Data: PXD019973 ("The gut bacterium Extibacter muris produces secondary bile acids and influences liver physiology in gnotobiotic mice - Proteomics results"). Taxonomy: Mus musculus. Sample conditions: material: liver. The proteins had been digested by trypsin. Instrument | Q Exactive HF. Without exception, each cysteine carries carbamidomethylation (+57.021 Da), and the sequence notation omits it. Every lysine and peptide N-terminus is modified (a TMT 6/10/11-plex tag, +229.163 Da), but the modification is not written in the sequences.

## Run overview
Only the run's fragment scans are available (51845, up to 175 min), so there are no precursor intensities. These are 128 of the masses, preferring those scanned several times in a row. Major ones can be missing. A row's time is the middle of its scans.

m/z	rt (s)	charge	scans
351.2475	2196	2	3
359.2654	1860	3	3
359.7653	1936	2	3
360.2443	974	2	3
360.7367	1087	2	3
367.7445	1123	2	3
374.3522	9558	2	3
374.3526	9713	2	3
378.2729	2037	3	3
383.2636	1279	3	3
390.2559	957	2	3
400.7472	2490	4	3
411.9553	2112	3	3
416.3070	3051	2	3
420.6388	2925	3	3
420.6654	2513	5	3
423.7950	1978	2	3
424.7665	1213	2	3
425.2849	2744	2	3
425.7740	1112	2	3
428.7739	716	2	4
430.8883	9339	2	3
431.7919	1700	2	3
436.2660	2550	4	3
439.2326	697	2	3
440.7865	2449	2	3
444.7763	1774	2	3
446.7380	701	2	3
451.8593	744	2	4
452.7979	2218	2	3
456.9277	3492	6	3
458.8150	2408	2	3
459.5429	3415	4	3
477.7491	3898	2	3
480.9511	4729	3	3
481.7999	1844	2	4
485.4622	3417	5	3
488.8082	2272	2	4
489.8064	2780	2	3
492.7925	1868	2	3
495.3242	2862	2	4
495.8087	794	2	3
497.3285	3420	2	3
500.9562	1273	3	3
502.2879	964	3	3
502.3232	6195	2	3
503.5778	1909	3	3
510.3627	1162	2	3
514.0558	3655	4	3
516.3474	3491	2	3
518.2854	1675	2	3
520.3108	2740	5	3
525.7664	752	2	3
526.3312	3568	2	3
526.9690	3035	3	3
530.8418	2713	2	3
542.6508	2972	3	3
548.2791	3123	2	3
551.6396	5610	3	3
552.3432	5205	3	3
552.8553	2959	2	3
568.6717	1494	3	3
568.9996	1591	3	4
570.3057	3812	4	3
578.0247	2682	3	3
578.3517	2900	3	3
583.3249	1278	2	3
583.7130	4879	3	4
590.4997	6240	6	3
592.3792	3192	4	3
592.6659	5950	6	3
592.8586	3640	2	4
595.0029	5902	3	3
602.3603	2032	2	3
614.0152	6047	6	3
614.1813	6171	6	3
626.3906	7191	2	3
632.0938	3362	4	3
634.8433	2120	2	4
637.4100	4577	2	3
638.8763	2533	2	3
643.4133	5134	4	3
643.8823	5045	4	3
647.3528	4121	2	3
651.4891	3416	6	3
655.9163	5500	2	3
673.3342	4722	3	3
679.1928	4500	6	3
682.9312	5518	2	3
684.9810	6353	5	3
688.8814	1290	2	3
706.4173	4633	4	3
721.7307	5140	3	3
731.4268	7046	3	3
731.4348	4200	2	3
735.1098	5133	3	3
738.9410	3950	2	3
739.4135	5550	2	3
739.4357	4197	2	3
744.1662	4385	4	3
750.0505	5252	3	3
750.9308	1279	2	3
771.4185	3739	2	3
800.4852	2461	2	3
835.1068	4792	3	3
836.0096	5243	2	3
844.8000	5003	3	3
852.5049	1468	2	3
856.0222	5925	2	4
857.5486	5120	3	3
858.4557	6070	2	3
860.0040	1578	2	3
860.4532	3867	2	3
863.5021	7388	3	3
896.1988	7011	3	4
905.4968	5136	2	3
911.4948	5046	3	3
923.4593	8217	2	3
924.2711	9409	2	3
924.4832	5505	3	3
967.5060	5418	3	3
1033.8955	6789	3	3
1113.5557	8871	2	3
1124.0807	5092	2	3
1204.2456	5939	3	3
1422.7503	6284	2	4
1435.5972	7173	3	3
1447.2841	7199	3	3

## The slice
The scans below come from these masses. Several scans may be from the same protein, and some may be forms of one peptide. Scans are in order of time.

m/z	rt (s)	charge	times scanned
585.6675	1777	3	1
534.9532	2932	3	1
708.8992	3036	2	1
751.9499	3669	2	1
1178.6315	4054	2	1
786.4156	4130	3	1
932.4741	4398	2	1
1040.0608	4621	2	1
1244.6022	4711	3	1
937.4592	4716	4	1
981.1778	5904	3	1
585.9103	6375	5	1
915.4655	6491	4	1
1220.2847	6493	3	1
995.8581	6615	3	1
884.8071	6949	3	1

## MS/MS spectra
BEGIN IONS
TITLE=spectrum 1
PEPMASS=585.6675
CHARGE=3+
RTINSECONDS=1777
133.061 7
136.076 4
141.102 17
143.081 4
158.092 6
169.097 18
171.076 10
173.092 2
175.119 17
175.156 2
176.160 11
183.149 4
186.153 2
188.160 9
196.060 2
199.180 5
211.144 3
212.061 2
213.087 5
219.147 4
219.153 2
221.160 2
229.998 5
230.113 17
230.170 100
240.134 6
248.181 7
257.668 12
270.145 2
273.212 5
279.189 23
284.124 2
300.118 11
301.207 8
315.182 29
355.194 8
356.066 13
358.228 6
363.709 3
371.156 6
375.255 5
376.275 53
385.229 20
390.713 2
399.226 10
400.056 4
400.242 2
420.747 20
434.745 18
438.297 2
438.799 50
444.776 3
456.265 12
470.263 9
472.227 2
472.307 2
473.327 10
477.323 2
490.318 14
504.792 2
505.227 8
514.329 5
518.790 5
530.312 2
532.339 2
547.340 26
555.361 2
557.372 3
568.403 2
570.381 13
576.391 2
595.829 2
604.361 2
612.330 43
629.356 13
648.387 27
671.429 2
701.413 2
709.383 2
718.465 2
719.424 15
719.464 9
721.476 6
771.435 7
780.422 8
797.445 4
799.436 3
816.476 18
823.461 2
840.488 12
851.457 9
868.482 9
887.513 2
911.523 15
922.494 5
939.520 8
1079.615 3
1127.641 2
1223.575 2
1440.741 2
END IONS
Fragment assignments:
mz,ion
230.17,tag ion
376.28,y1
612.33,b4-NH3
315.18,b4++
648.39,y4
547.34,y3
434.75,b7++
816.48,y6
169.10,int. PA
141.10,int. PA-CO
230.11,int. ATG
719.42,y5
911.52,a8
490.32,y2
629.36,b4
257.67,b3++
840.49,a7
399.23,b6++
851.46,b7-NH3
868.48,b7
470.26,b8++
301.21,b1
355.19,b5-NH3++
780.42,b6-NH3
939.52,b8
240.13,int. PAA
358.23,b2
518.79,b9++
514.33,b3
213.09,int. DP
273.21,a1
922.49,b8-NH3
797.45,b6
143.08,int. AA
363.71,b5++
709.38,b5-NH3
530.31,y3-NH3
887.51,y7
472.31,y2-H2O
284.12,int. DPA
701.41,y5-H2O
390.71,b6-NH3++
173.09,int. AT
595.83,b11-H2O++
270.15,int. PAT
Candidate: AGRDPAAAPATGNK (prob. 99%)
Source protein: 2-oxoglutarate dehydrogenase complex component E1 (Ogdh, Q60597)

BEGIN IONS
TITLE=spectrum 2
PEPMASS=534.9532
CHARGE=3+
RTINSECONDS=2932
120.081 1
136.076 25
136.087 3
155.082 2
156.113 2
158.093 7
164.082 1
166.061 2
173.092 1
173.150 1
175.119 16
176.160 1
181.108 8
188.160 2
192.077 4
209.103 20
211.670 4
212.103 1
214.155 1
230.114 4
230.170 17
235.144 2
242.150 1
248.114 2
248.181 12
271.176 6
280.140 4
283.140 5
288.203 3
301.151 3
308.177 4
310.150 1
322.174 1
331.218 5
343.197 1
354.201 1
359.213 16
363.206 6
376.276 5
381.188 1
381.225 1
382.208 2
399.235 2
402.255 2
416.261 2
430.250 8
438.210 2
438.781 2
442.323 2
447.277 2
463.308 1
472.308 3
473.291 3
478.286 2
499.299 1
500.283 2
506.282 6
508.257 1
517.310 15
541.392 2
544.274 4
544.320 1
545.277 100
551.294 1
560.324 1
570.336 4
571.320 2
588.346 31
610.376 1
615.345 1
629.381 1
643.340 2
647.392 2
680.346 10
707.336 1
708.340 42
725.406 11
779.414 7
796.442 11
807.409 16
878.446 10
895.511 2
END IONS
Fragment assignments:
mz,ion
545.28,b3
708.34,b4
588.35,y5
136.08,immonium Y
209.10,int. AH
230.17,tag ion
175.12,y1
807.41,b5
359.21,b1
517.31,y4
725.41,y6
796.44,y7
878.45,b6
680.35,a4
430.25,b2
181.11,int. AH-CO
158.09,y1-NH3
779.41,y7-NH3
271.18,y2-NH3
363.21,y6++
331.22,a1
283.14,int. ATQ-H2O
230.11,int. TQ
280.14,int. AHA
570.34,y5-H2O
288.20,y2
301.15,int. ATQ
155.08,int. AT-H2O
399.24,y3-NH3
416.26,y3
500.28,y4-NH3
438.21,int. HATQ
402.26,a2
895.51,y8
571.32,y5-NH3
499.30,y4-H2O
354.20,y6-H2O++
508.26,b7++
310.15,int. HAT
381.19,int. AHAT
214.16,int. QL-CO
343.20,int. TQL
242.15,int. QL
212.10,int. TQ-H2O
173.09,int. AT
Candidate: EADYVAHATQLR (prob. 99%)
Source protein: Heme-binding protein 1 (Hebp1, Q9R257)

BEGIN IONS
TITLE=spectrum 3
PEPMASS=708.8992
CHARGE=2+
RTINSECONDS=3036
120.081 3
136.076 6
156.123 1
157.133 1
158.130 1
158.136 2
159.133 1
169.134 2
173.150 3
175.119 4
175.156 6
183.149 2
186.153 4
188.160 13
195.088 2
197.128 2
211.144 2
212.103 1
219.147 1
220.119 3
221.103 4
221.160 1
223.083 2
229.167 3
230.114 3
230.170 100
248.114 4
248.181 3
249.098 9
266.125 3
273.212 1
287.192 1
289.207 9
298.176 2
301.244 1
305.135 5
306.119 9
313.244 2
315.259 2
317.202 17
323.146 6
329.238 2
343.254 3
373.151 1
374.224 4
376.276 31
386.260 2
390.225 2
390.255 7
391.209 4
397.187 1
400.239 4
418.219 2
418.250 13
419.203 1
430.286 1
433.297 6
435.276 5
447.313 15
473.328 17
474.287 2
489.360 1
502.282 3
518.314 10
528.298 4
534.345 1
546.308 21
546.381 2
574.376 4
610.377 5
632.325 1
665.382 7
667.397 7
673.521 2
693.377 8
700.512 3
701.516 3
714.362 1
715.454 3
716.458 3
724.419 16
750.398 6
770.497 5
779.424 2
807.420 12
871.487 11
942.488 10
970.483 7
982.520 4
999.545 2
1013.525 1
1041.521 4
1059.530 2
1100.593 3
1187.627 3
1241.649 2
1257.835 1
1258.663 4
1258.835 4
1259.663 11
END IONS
Fragment assignments:
mz,ion
230.17,tag ion
376.28,y1
546.31,b3
317.20,b1
724.42,y5
447.31,y2
418.25,b2
807.42,b6
871.49,y6
518.31,a3
942.49,a7
289.21,a1
693.38,b4
665.38,a4
970.48,b7
390.26,a2
667.40,y4
136.08,immonium Y
750.40,b5
610.38,y3
528.30,b3-H2O
1041.52,b8
400.24,b2-H2O
982.52,y7-NH3
1100.59,y8
120.08,immonium F
999.55,y7
779.42,a6
430.29,y2-NH3
1013.53,a8
Candidate: STQFGGYAK (prob. 99%)
Source protein: Heme-binding protein 1 (Hebp1, Q9R257)

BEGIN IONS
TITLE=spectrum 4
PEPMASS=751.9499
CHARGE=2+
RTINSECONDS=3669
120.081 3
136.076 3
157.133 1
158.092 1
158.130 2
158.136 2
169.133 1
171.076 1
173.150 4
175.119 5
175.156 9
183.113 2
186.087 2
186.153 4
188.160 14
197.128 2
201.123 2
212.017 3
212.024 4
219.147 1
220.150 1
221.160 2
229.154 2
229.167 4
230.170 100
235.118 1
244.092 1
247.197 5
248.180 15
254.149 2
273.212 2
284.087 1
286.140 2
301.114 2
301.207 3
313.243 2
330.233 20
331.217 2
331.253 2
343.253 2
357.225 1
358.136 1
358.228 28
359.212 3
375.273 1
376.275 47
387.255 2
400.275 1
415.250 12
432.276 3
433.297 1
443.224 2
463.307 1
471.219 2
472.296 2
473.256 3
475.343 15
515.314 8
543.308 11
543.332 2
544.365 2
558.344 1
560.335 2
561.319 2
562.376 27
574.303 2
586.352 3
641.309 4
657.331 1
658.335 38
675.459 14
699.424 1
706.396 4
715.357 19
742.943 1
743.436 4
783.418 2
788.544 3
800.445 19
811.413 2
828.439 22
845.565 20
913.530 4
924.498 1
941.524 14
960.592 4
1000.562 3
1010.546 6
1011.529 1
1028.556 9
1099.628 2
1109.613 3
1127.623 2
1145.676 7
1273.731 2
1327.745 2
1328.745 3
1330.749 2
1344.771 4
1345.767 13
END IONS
Fragment assignments:
mz,ion
230.17,tag ion
376.28,y1
658.34,b4
358.23,b1
562.38,y3
828.44,b6
330.23,a1
845.57,y6
715.36,b5
800.45,a6
475.34,y2
675.46,y4
941.52,b7
415.25,b2
543.31,b3
1028.56,b8
515.31,a3
1145.68,y9
1010.55,b8-H2O
960.59,y7
641.31,b4-NH3
743.44,parent-NH3++
913.53,a7
788.54,y5
1109.61,b9-H2O
1000.56,a8
286.14,int. DGL
544.37,y3-H2O
811.41,b6-NH3
186.09,int. GQ
1127.62,b9
1099.63,a9
201.12,int. LS
387.26,a2
183.11,int. LS-H2O
301.11,int. GQD
742.94,parent-H2O++
924.50,b7-NH3
158.09,int. GQ-CO
1011.53,b8-NH3
358.14,int. GQDG
244.09,int. QD
Candidate: QGQDGLLSVK (prob. 99%)
Source protein: Endoplasmic reticulum resident protein 29 (Erp29, P57759)

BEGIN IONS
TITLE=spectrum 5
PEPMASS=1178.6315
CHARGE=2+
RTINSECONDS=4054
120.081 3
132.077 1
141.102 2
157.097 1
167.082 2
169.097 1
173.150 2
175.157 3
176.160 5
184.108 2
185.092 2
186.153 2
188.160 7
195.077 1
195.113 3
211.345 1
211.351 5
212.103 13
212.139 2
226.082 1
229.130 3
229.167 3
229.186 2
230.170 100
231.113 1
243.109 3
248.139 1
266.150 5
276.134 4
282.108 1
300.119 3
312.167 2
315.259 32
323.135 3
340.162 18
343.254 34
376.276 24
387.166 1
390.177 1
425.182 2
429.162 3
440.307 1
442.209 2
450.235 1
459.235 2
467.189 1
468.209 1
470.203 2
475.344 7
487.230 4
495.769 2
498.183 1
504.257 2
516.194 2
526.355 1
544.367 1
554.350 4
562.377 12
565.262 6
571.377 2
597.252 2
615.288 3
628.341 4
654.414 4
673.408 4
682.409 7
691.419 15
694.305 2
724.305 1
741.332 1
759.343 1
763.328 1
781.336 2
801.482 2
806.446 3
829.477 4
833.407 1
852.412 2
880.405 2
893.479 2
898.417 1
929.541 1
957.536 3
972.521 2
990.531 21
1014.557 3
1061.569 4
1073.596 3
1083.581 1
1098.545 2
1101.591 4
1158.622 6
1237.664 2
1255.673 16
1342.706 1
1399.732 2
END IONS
Fragment assignments:
mz,ion
230.17,tag ion
343.25,b1
315.26,a1
376.28,y1
990.53,y7
340.16,int. PNQ
1255.67,y10
691.42,y4
212.10,int. PN
562.38,y3
682.41,b4
475.34,y2
1158.62,y9
565.26,int. PPAPSD
266.15,int. PPA
487.23,int. PNQF
673.41,y4-H2O
654.41,a4
829.48,b5
1061.57,y8
628.34,y10++
1101.59,b8
554.35,b3
276.13,int. QF
1014.56,b7
300.12,int. PSD
806.45,y5
429.16,int. PSDE
1073.60,a8
243.11,int. NQ
120.08,immonium F
195.11,int. PP
615.29,int. PNQFQ
957.54,b6
1237.66,y10-H2O
801.48,a5
1399.73,y12
972.52,y7-H2O
141.10,int. PA-CO
167.08,int. SP-H2O
185.09,int. SP
597.25,int. PAPSDE
516.19,int. PSDES
184.11,int. PN-CO
893.48,y6
450.24,int. PPAPS
282.11,int. PSD-H2O
1083.58,b8-H2O
440.31,b2
169.10,int. PA
468.21,int. PAPSD
157.10,int. SP-CO
526.36,a3
248.14,int. QF-CO
929.54,a6
544.37,y3-H2O
390.18,int. NQF
1342.71,y11
Candidate: IPNQFQGSPPAPSDESVK (prob. 99%)
Source protein: Heme-binding protein 1 (Hebp1, Q9R257)

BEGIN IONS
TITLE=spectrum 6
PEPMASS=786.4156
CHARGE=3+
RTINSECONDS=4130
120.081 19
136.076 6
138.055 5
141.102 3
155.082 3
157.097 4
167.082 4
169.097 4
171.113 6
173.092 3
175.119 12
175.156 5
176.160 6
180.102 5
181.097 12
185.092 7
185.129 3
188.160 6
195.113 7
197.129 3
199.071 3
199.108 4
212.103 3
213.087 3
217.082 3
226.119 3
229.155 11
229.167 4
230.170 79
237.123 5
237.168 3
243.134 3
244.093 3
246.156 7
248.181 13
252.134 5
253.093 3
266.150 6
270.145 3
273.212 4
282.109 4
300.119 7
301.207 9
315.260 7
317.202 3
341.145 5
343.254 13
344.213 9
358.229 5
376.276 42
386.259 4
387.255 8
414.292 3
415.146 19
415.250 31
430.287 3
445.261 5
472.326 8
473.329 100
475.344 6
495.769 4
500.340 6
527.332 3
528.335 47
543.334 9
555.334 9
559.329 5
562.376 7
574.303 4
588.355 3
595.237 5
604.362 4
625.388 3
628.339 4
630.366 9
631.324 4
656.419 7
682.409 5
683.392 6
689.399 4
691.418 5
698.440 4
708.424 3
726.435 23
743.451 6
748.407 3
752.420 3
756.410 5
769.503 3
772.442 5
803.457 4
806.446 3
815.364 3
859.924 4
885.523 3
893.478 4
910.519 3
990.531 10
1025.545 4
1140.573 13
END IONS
Relative to scan 5, this peptide measures about 0.98 Da heavier. The peaks in common include that scan's y1, y2, y3, y4, y5, y6, y7 and y10++. Moved by the same mass: scan 5's b3 to 555.33, b4 to 683.39.
Fragment assignments:
mz,ion
230.17,tag ion
376.28,y1
120.08,immonium F
343.25,b1
990.53,y7
555.33,b3
315.26,a1
562.38,y3
475.34,y2
683.39,b4
691.42,y4
893.48,y6
628.34,y10++
495.77,y7++
806.45,y5
Candidate: IPN(+0.98)QFQGSPPAPSDESVK (prob. 95%)
Source protein: Heme-binding protein 1 (Hebp1, Q9R257)

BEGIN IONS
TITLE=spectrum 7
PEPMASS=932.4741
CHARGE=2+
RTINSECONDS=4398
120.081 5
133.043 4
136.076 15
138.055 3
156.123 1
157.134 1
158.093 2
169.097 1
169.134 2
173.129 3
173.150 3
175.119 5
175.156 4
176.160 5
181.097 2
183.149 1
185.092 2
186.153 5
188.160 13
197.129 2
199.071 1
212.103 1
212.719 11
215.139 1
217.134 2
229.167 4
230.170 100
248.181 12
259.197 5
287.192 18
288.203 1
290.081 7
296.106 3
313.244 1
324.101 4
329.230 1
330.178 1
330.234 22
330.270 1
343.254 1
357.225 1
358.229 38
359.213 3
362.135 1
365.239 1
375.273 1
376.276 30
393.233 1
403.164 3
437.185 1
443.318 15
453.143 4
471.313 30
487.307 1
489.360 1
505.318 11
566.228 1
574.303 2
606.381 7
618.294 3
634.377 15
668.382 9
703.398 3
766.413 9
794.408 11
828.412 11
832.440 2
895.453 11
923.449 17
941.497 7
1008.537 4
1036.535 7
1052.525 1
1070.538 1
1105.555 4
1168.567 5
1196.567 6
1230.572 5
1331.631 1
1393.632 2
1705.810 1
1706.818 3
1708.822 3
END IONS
Fragment assignments:
mz,ion
230.17,tag ion
358.23,b2
471.31,b3
376.28,y1
330.23,a2
287.19,b1
923.45,b6
443.32,a3
136.08,immonium Y
634.38,b4
794.41,b5
895.45,a6
505.32,y2
828.41,y4
766.41,a5
668.38,y3
606.38,a4
941.50,y5
1036.54,b7
290.08,int. CE
1196.57,b8
1230.57,y7
259.20,a1
1168.57,a8
133.04,immonium C(cam)
453.14,int. YCE
324.10,int. YC
1008.54,a7
403.16,int. CEL
296.11,int. YC-CO
1393.63,y8
1070.54,y6
437.19,int. LYC
1052.53,y6-H2O
566.23,int. LYCE
487.31,y2-H2O
Candidate: GALYCELCYEK (prob. 99%)
Source protein: PDZ and LIM domain protein 5 (Pdlim5, Q8CI51)

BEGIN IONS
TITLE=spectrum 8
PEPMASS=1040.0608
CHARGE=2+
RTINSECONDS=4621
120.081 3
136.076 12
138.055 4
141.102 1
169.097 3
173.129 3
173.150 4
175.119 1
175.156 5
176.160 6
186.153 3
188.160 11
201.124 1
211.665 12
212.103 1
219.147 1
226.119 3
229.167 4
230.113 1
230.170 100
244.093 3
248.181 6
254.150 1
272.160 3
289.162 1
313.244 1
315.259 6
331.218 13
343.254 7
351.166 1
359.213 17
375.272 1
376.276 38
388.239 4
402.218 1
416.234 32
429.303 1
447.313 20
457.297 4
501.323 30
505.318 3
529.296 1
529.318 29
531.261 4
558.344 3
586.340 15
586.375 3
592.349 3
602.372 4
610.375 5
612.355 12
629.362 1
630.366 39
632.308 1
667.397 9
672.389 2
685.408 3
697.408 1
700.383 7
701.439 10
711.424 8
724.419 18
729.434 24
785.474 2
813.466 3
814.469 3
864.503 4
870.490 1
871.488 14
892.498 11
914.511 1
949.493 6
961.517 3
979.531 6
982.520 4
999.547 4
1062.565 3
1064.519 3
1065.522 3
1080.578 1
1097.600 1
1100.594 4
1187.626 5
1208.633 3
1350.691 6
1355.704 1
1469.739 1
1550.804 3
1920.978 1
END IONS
Against scan 3, the neutral mass is about 662.32 Da heavier. Shared peaks include that scan's y1, y2, y3, y4, y5, y6, y7 and y8. Shifted by that mass: that scan's b1 to 979.53 (b7 here), b2 to 1080.58 (b8 here), b3 to 1208.63 (b9 here), b4 to 1355.70 (b10 here), b6 to 1469.74 (b12 here).
Fragment assignments:
mz,ion
230.17,tag ion
630.37,b4
376.28,y1
416.23,b2
501.32,a3
529.32,b3
729.43,b5
447.31,y2
724.42,y5
359.21,b1
871.49,y6
331.22,a1
612.36,b4-H2O
136.08,immonium Y
892.50,b6
701.44,a5
667.40,y4
711.42,b5-H2O
979.53,b7
1350.69,y10
1187.63,y9
610.38,y3
602.37,a4
999.55,y7
1100.59,y8
864.50,a6
982.52,y7-NH3
388.24,a2
961.52,b7-H2O
1208.63,b9
272.16,int. GIT
1062.57,b8-H2O
120.08,immonium F
1550.80,y12
173.13,int. TV-CO
230.11,int. TQ
254.15,int. GIT-H2O
1469.74,b12
429.30,y2-H2O
212.10,int. TQ-H2O
1355.70,b10
1080.58,b8
201.12,int. TV
Candidate: EGITVYSTQFGGYAK (prob. 99%)
Source protein: Heme-binding protein 1 (Hebp1, Q9R257)

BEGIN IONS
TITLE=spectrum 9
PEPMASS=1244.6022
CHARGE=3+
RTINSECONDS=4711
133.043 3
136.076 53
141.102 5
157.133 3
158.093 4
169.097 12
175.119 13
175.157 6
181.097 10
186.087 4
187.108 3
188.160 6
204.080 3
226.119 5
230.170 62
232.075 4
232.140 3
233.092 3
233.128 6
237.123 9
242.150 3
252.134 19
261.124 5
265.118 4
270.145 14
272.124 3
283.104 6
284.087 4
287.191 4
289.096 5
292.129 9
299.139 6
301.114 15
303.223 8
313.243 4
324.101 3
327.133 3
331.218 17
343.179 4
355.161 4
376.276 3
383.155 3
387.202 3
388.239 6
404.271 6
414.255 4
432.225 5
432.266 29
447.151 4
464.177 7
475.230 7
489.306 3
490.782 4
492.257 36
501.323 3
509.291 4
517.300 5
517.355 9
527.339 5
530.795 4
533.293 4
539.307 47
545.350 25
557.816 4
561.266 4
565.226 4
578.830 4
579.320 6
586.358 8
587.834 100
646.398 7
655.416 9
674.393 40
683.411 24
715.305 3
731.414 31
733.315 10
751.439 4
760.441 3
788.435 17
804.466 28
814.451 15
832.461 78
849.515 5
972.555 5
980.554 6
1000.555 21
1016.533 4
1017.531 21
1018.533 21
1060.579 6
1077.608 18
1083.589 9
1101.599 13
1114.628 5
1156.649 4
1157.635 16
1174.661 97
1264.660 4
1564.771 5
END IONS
Fragment assignments:
mz,ion
587.83,y8++
1174.66,y8
832.46,b6
230.17,tag ion
136.08,immonium Y
539.31,y7++
674.39,b4
492.26,y4
731.41,b5
432.27,b2
804.47,a6
545.35,b3
683.41,int. PPMK
1000.56,b8
252.13,int. TPA-H2O
1077.61,y7
331.22,b1
1157.64,y8-NH3
301.11,int. QGD
814.45,b6-H2O
270.15,int. TPA
175.12,y1
1101.60,b9
169.10,int. PA
1083.59,b9-H2O
517.36,a3
292.13,int. YQ
237.12,int. TY-CO
303.22,a1
586.36,int. PMK
464.18,int. YQGD
475.23,y4-NH3
646.40,a4
579.32,y8-NH3++
299.14,int. YY-CO
233.13,int. PY-CO
404.27,a2
980.55,y6
1060.58,y7-NH3
1564.77,b13
849.52,y5
141.10,int. PA-CO
972.56,a8
527.34,b3-H2O
289.10,int. CAG
261.12,int. PY
265.12,int. TY
1264.66,b10
490.78,y6++
561.27,int. PATYQ
186.09,int. QG
414.26,b2-H2O
158.09,y1-NH3
232.08,int. CA
530.80,y7-NH3++
204.08,int. CA-CO
324.10,int. YC
489.31,int. MK
133.04,immonium C(cam)
232.14,y2
327.13,int. YY
272.12,int. GDV
Candidate: TTLEGTPATYQGDVYYCAGYDPPMKPYGR as its M+2 isotope (prob. 98%)
Source protein: Heme-binding protein 1 (Hebp1, Q9R257)

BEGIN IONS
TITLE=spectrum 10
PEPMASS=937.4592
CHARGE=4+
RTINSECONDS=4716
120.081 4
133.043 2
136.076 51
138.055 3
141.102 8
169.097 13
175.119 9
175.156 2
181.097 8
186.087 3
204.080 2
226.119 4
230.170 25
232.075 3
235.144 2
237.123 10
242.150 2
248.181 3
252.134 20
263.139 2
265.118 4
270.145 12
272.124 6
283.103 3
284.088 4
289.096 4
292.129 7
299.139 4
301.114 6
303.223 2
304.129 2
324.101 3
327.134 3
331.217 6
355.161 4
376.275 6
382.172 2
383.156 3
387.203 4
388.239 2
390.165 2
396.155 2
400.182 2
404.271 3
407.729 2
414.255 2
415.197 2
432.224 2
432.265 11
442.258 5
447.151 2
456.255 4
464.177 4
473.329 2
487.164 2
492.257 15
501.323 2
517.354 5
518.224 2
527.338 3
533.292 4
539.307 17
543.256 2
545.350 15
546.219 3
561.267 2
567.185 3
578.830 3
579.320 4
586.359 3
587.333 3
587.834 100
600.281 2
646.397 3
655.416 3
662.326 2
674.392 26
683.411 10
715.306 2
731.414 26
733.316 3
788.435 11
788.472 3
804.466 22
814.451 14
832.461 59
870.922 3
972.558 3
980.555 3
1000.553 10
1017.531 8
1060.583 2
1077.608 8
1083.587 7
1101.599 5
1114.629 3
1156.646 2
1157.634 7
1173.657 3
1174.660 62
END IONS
Fragment assignments:
mz,ion
587.83,y8++
1174.66,y8
832.46,b6
136.08,immonium Y
674.39,b4
731.41,b5
230.17,tag ion
804.47,a6
539.31,y7++
545.35,b3
492.26,y4
814.45,b6-H2O
432.27,b2
683.41,int. PPMK
237.12,int. TY-CO
175.12,y1
1077.61,y7
1157.63,y8-NH3
292.13,int. YQ
301.11,int. QGD
331.22,b1
272.12,int. GTP(+15.99)
517.35,a3
299.14,int. YY-CO
265.12,int. TY
289.10,int. CAG
579.32,y8-NH3++
464.18,int. YQGD
324.10,int. YC
586.36,int. PMK
327.13,int. YY
232.08,int. CA
980.56,y6
527.34,b3-H2O
404.27,a2
186.09,int. QG
870.92,y13++
646.40,a4
204.08,int. CA-CO
487.16,int. YYC
263.14,int. VY
400.18,int. QGDV
133.04,immonium C(cam)
303.22,a1
1060.58,y7-NH3
235.14,int. VY-CO
414.26,b2-H2O
Candidate: TTLEGTP(+15.99)ATYQGDVYYCAGYDPPMKPYGR as its M+1 isotope (prob. 90%)
Source protein: Heme-binding protein 1 (Hebp1, Q9R257)

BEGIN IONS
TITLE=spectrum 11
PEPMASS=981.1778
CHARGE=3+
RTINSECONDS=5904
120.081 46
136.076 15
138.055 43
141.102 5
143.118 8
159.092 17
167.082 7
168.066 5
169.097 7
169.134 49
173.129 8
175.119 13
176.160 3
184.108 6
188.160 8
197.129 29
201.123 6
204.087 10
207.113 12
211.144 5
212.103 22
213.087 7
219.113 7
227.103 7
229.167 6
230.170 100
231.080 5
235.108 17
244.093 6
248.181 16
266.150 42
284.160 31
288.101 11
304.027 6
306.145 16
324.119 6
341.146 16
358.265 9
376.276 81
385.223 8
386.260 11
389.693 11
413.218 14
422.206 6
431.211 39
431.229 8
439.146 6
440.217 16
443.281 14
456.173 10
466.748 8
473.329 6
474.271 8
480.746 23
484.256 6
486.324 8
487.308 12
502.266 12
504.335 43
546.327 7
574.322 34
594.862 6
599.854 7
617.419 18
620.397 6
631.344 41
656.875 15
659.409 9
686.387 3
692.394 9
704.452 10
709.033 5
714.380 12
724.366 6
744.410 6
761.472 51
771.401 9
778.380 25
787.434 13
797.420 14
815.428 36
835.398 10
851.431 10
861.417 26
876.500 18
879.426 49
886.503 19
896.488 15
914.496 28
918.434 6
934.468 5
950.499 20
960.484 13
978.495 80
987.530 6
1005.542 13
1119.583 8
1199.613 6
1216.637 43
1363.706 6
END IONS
Fragment assignments:
mz,ion
230.17,tag ion
376.28,y1
978.50,b8
761.47,y5
879.43,b7
120.08,immonium F
504.34,y2
1216.64,y9
266.15,int. PVS-H2O
631.34,b5
815.43,b7-CH4SO
574.32,b4
284.16,int. PVS
914.50,b8-CH4SO
861.42,b7-H2O
778.38,b6
950.50,a8
617.42,y3
876.50,y6
341.15,int. PNE
306.15,int. SFA
443.28,b3
1005.54,y7
960.48,b8-H2O
502.27,int. PVSFA
487.31,y2-NH3
714.38,b6-CH4SO
386.26,b2
851.43,a7
456.17,int. PNED
704.45,y4
358.27,a2
1119.58,y8
431.23,int. PVSF
486.32,y2-H2O
546.33,a4
1363.71,y10
1199.61,y9-NH3
987.53,y7-H2O
Candidate: GVGMGM(+15.99)TVPVSFAVFPNEDGSLQK (prob. 99%)
Source protein: a variant or close relative of Heme-binding protein 1 (Hebp1, Q9R257)

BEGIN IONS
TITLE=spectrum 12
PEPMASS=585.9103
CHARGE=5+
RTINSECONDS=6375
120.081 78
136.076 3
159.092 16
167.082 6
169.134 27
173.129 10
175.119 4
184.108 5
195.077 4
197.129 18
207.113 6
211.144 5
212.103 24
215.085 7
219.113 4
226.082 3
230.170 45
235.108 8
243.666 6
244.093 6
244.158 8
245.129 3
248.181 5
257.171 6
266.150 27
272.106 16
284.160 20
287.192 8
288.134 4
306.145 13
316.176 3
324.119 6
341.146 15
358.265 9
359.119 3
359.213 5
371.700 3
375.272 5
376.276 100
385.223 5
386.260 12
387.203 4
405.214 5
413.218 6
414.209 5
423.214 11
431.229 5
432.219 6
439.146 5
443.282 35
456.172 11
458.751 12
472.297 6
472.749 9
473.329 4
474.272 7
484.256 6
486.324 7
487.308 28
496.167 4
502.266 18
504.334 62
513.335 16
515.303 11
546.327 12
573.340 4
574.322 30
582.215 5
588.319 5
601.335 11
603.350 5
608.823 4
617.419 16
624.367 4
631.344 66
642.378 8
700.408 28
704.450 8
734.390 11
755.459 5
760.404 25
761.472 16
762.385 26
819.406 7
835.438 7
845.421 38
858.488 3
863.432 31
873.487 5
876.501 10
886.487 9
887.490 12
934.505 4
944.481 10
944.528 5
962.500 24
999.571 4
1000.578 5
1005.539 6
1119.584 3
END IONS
Relative to scan 11, this peptide measures about 16.00 Da lighter. The peaks in common include that scan's y1, y2, y3, y4, y5, y6, y7 and y8. Shifted by that mass: scan 11's b6 to 762.39, b7 to 863.43, b8 to 962.50.
Fragment assignments:
mz,ion
376.28,y1
120.08,immonium F
631.34,b5
504.33,y2
230.17,tag ion
845.42,b7-H2O
443.28,b3
863.43,b7
574.32,b4
487.31,y2-NH3
169.13,int. VP-CO
266.15,int. PVS-H2O
762.39,b6
962.50,b8
212.10,int. PN
284.16,int. PVS
502.27,int. PVSFA
197.13,int. VP
761.47,y5
617.42,y3
341.15,int. PNE
306.15,int. SFA
386.26,b2
546.33,a4
601.34,int. PVSFAV
456.17,int. PNED
734.39,a6
944.48,b8-H2O
876.50,y6
358.27,a2
287.19,b1
704.45,y4
235.11,int. SF
244.16,y2-NH3++
835.44,a7
486.32,y2-H2O
244.09,int. NE
1005.54,y7
207.11,int. SF-CO
405.21,int. VSFA
184.11,int. PN-CO
603.35,a5
431.23,int. PVSF
934.51,a8
219.11,int. FA
288.13,int. SFA-H2O
608.82,y9++
359.12,int. NED
858.49,y6-H2O
226.08,int. NE-H2O
245.13,int. FP
1119.58,y8
Candidate: GVGMGMTVPVSFAVFPNEDGSLQK (prob. 99%)
Source protein: a variant or close relative of Heme-binding protein 1 (Hebp1, Q9R257)

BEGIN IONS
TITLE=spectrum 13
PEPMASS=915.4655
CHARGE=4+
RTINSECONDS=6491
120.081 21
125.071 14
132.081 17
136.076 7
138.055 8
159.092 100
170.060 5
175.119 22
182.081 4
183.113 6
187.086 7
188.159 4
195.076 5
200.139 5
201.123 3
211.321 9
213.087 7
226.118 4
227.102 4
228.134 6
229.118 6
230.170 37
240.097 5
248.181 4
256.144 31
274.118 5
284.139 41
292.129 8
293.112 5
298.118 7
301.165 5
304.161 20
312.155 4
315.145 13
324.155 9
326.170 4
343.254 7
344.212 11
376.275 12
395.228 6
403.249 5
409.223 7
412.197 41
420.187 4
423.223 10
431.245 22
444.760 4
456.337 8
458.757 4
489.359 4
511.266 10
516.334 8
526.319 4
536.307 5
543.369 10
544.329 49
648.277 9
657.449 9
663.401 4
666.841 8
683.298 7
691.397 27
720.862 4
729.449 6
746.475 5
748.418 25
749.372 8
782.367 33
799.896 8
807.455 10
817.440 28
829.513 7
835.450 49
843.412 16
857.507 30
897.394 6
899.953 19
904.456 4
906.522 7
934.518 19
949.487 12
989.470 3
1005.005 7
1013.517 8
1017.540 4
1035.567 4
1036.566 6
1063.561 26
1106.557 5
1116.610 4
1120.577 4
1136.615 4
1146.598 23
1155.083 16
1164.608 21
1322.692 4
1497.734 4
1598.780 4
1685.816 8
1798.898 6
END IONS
Fragment assignments:
mz,ion
159.09,immonium W
835.45,b6
544.33,b3
412.20,int. PWQ
284.14,int. WP
230.17,tag ion
782.37,y6
256.14,int. WP-CO
817.44,b6-H2O
691.40,b4
1063.56,b8
748.42,b5
1146.60,b9-H2O
431.25,b2
175.12,y1
1164.61,b9
120.08,immonium F
304.16,y2
899.95,y14++
934.52,b7
1155.08,y18++
843.41,y13++
315.15,int. WQ
949.49,y15++
344.21,b1
511.27,int. PWQV
807.46,a6
292.13,int. FGS
516.33,a3
799.90,y12++
1685.82,y13
1013.52,y16++
749.37,y11++
683.30,y5
1005.01,y16-NH3++
906.52,a7
136.08,immonium Y
228.13,int. QV
1798.90,y14
897.39,y7
183.11,int. SL-H2O
229.12,int. VE
200.14,int. QV-CO
274.12,int. FGS-H2O
293.11,int. YE
403.25,a2
1106.56,y17++
1497.73,y11
1598.78,y12
720.86,y10++
663.40,a4
1136.62,a9
1035.57,a8
526.32,b3-H2O
201.12,int. SL
Candidate: NSLFGSVETWPWQVLSTGGKEDVSYEER (prob. 99%)
Source protein: Heme-binding protein 1 (Hebp1, Q9R257)

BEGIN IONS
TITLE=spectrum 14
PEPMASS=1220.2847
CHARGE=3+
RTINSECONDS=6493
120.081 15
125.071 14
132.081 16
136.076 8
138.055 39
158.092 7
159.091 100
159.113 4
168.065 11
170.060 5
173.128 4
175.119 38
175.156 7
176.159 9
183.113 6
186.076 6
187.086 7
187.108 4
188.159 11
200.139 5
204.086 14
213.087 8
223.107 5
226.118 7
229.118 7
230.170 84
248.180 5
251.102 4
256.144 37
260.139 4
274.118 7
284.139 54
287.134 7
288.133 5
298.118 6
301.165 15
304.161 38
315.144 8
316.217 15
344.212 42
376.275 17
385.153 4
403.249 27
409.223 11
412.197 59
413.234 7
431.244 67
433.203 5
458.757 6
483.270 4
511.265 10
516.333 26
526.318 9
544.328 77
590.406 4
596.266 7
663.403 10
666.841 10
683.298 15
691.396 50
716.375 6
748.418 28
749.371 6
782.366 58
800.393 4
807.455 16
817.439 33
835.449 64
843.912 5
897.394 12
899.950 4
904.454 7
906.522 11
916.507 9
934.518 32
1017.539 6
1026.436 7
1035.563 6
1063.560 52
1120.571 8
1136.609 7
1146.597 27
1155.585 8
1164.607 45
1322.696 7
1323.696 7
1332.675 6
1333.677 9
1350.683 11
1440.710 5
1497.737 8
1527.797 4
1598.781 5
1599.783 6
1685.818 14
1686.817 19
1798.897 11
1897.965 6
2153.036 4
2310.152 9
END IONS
Same neutral mass as scan 13, at another charge and at about the same time. Recurring here: that scan's y6, y7, y11, y11++, y12, y13, y14 and y14++.
Fragment assignments:
mz,ion
159.09,immonium W
230.17,tag ion
544.33,b3
431.24,b2
835.45,b6
412.20,int. PWQ
782.37,y6
284.14,int. WP
1063.56,b8
691.40,b4
1164.61,b9
344.21,b1
175.12,y1
304.16,y2
256.14,int. WP-CO
817.44,b6-H2O
934.52,b7
748.42,b5
403.25,a2
1146.60,b9-H2O
516.33,a3
1686.82,y13 isotope
807.46,a6
683.30,y5
120.08,immonium F
316.22,a1
1685.82,y13
897.39,y7
1798.90,y14
906.52,a7
1350.68,b10
663.40,a4
511.27,int. PWQV
916.51,b7-H2O
526.32,b3-H2O
1333.68,b10-H2O isotope
136.08,immonium Y
315.14,int. WQ
1497.74,y11
1136.61,a9
596.27,y4
1323.70,a10 isotope
413.23,b2-H2O
1026.44,y8
158.09,y1-NH3
1322.70,a10
229.12,int. VE
287.13,y2-NH3
1035.56,a8
1897.97,y15
749.37,y11++
1332.68,b10-H2O
1599.78,y12 isotope
1440.71,y10
223.11,int. SY-CO
1598.78,y12
288.13,int. TW
433.20,y3
899.95,y14++
159.11,int. SV-CO
260.14,int. TW-CO
251.10,int. SY
187.11,int. SV
Candidate: NSLFGSVETWPWQVLSTGGKEDVSYEER (prob. 99%)
Source protein: Heme-binding protein 1 (Hebp1, Q9R257)

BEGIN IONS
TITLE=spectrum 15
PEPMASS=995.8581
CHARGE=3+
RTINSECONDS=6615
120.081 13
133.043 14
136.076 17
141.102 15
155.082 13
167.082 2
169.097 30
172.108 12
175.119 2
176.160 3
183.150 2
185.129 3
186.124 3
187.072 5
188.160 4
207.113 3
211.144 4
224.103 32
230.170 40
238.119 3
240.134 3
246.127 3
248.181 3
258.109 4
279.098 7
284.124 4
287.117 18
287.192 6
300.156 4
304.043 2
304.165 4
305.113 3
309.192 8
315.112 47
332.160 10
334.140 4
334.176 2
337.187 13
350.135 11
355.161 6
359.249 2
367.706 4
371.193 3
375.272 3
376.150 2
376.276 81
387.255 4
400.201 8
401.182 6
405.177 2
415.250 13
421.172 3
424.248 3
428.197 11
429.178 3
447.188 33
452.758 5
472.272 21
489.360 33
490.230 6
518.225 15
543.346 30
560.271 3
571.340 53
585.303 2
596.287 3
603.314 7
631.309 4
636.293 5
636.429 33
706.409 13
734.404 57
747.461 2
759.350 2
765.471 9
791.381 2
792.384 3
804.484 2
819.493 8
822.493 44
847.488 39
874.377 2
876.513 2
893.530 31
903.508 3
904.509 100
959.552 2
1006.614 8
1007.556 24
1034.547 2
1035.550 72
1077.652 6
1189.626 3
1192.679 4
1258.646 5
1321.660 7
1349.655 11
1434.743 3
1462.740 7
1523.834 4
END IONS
Fragment assignments:
mz,ion
904.51,b7
376.28,y1
1035.55,b8
734.40,b5
571.34,b4
315.11,int. PGC
822.49,y5
230.17,tag ion
847.49,b6
489.36,y2
447.19,int. PAYD
636.43,y3
893.53,y6
169.10,int. PA
543.35,a4
1007.56,a8
472.27,b3
136.08,immonium Y
141.10,int. PA-CO
518.23,int. PAYDA
133.04,immonium C(cam)
706.41,a5
415.25,b2
120.08,immonium F
155.08,int. PG
428.20,int. PGCL
1349.66,b11
350.14,int. AYD
332.16,int. PAY
765.47,y4
819.49,a6
1006.61,y7
279.10,int. YD
1321.66,a11
1462.74,b12
287.19,b1
1077.65,y8
187.07,int. DA
1523.83,y12
387.26,a2
1192.68,y9
258.11,int. AGE
300.16,int. DAL
334.14,int. GEF
631.31,int. PAYDAL
211.14,int. LP
371.19,int. DALA
1189.63,b10
1434.74,a12
185.13,int. AL
596.29,int. PGCLPA
421.17,int. AYDA
405.18,int. AGEF
183.15,int. LP-CO
334.18,int. YLG
359.25,y1-NH3
876.51,a7
747.46,y4-H2O
804.48,y5-H2O
Candidate: GQGVYLGMPGCLPAYDALAGEFIK (prob. 99%)
Source protein: Endoplasmic reticulum resident protein 29 (Erp29, P57759)

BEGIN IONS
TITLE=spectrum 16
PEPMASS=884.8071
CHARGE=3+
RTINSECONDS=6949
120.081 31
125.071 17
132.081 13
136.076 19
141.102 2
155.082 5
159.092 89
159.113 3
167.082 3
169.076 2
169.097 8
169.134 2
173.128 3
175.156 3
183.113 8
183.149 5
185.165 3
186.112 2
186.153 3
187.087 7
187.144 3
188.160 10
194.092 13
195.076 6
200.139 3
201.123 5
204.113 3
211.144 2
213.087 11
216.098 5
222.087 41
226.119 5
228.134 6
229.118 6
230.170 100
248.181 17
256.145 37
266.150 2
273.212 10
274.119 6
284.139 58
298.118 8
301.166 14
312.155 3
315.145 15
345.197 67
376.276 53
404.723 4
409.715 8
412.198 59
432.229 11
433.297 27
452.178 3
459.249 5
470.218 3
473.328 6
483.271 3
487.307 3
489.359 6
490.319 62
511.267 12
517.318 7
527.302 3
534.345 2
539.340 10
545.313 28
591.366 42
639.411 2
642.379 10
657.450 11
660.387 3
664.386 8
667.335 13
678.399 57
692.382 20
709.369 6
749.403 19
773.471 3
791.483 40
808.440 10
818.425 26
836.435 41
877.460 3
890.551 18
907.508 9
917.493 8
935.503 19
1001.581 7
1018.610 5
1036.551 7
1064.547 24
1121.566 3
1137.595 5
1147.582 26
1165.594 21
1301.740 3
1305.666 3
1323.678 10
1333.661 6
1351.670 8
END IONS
Fragment assignments:
mz,ion
230.17,tag ion
159.09,immonium W
345.20,b1
490.32,y3
412.20,int. PWQ
284.14,int. WP
678.40,y5
376.28,y1
591.37,y4
836.44,b6
791.48,y6
256.15,int. WP-CO
120.08,immonium F
545.31,b3
433.30,y2
818.43,b6-H2O
1147.58,b9-H2O
1064.55,b8
1165.59,b9
692.38,b4
935.50,b7
749.40,b5
890.55,y7
315.15,int. WQ
511.27,int. PWQV
432.23,b2
808.44,a6
1323.68,a10
907.51,a7
183.11,int. SL-H2O
664.39,a4
917.49,b7-H2O
1351.67,b10
517.32,a3
1001.58,y8-NH3
1036.55,a8
1333.66,b10-H2O
229.12,int. VE
228.13,int. QV
1018.61,y8
201.12,int. SL
1137.60,a9
216.10,int. TGG
173.13,int. SL-CO
660.39,y5-H2O
1301.74,y10
200.14,int. QV-CO
527.30,b3-H2O
470.22,int. WPW
773.47,y6-H2O
Candidate: N(+0.98)SLFGSVETWPWQVLSTGGK (prob. 99%)
Source protein: Heme-binding protein 1 (Hebp1, Q9R257)

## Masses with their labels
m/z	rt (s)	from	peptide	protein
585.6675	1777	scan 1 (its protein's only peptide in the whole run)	AGRDPAAAPATGNK	Ogdh (rests on one peptide)
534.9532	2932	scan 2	EADYVAHATQLR	Hebp1
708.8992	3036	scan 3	STQFGGYAK	Hebp1
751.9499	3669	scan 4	QGQDGLLSVK	Erp29
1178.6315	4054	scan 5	IPNQFQGSPPAPSDESVK	Hebp1
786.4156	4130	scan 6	IPN(+0.98)QFQGSPPAPSDESVK	Hebp1
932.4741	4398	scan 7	GALYCELCYEK	Pdlim5
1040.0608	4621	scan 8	EGITVYSTQFGGYAK	Hebp1
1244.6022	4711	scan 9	TTLEGTPATYQGDVYYCAGYDPPMKPYGR as its M+2 isotope	Hebp1
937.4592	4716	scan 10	TTLEGTP(+15.99)ATYQGDVYYCAGYDPPMKPYGR as its M+1 isotope	Hebp1
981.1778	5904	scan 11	GVGMGM(+15.99)TVPVSFAVFPNEDGSLQK	a variant or close relative of Hebp1
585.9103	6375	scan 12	GVGMGMTVPVSFAVFPNEDGSLQK	a variant or close relative of Hebp1
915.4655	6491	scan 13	NSLFGSVETWPWQVLSTGGKEDVSYEER	Hebp1
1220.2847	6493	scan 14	NSLFGSVETWPWQVLSTGGKEDVSYEER	Hebp1
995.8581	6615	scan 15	GQGVYLGMPGCLPAYDALAGEFIK	Erp29
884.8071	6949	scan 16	N(+0.98)SLFGSVETWPWQVLSTGGK	Hebp1

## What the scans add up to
- Scans 2, 3, 5, 6, 8, 9, 10, 11, 12, 13, 14 and 16: 8 peptides of Heme-binding protein 1 (Hebp1, Q9R257) or of its close relatives.
- Scans 4 and 15: 2 peptides of Endoplasmic reticulum resident protein 29 (Erp29, P57759). These scans cover residues 149-172 and 185-194 of its 262 residues.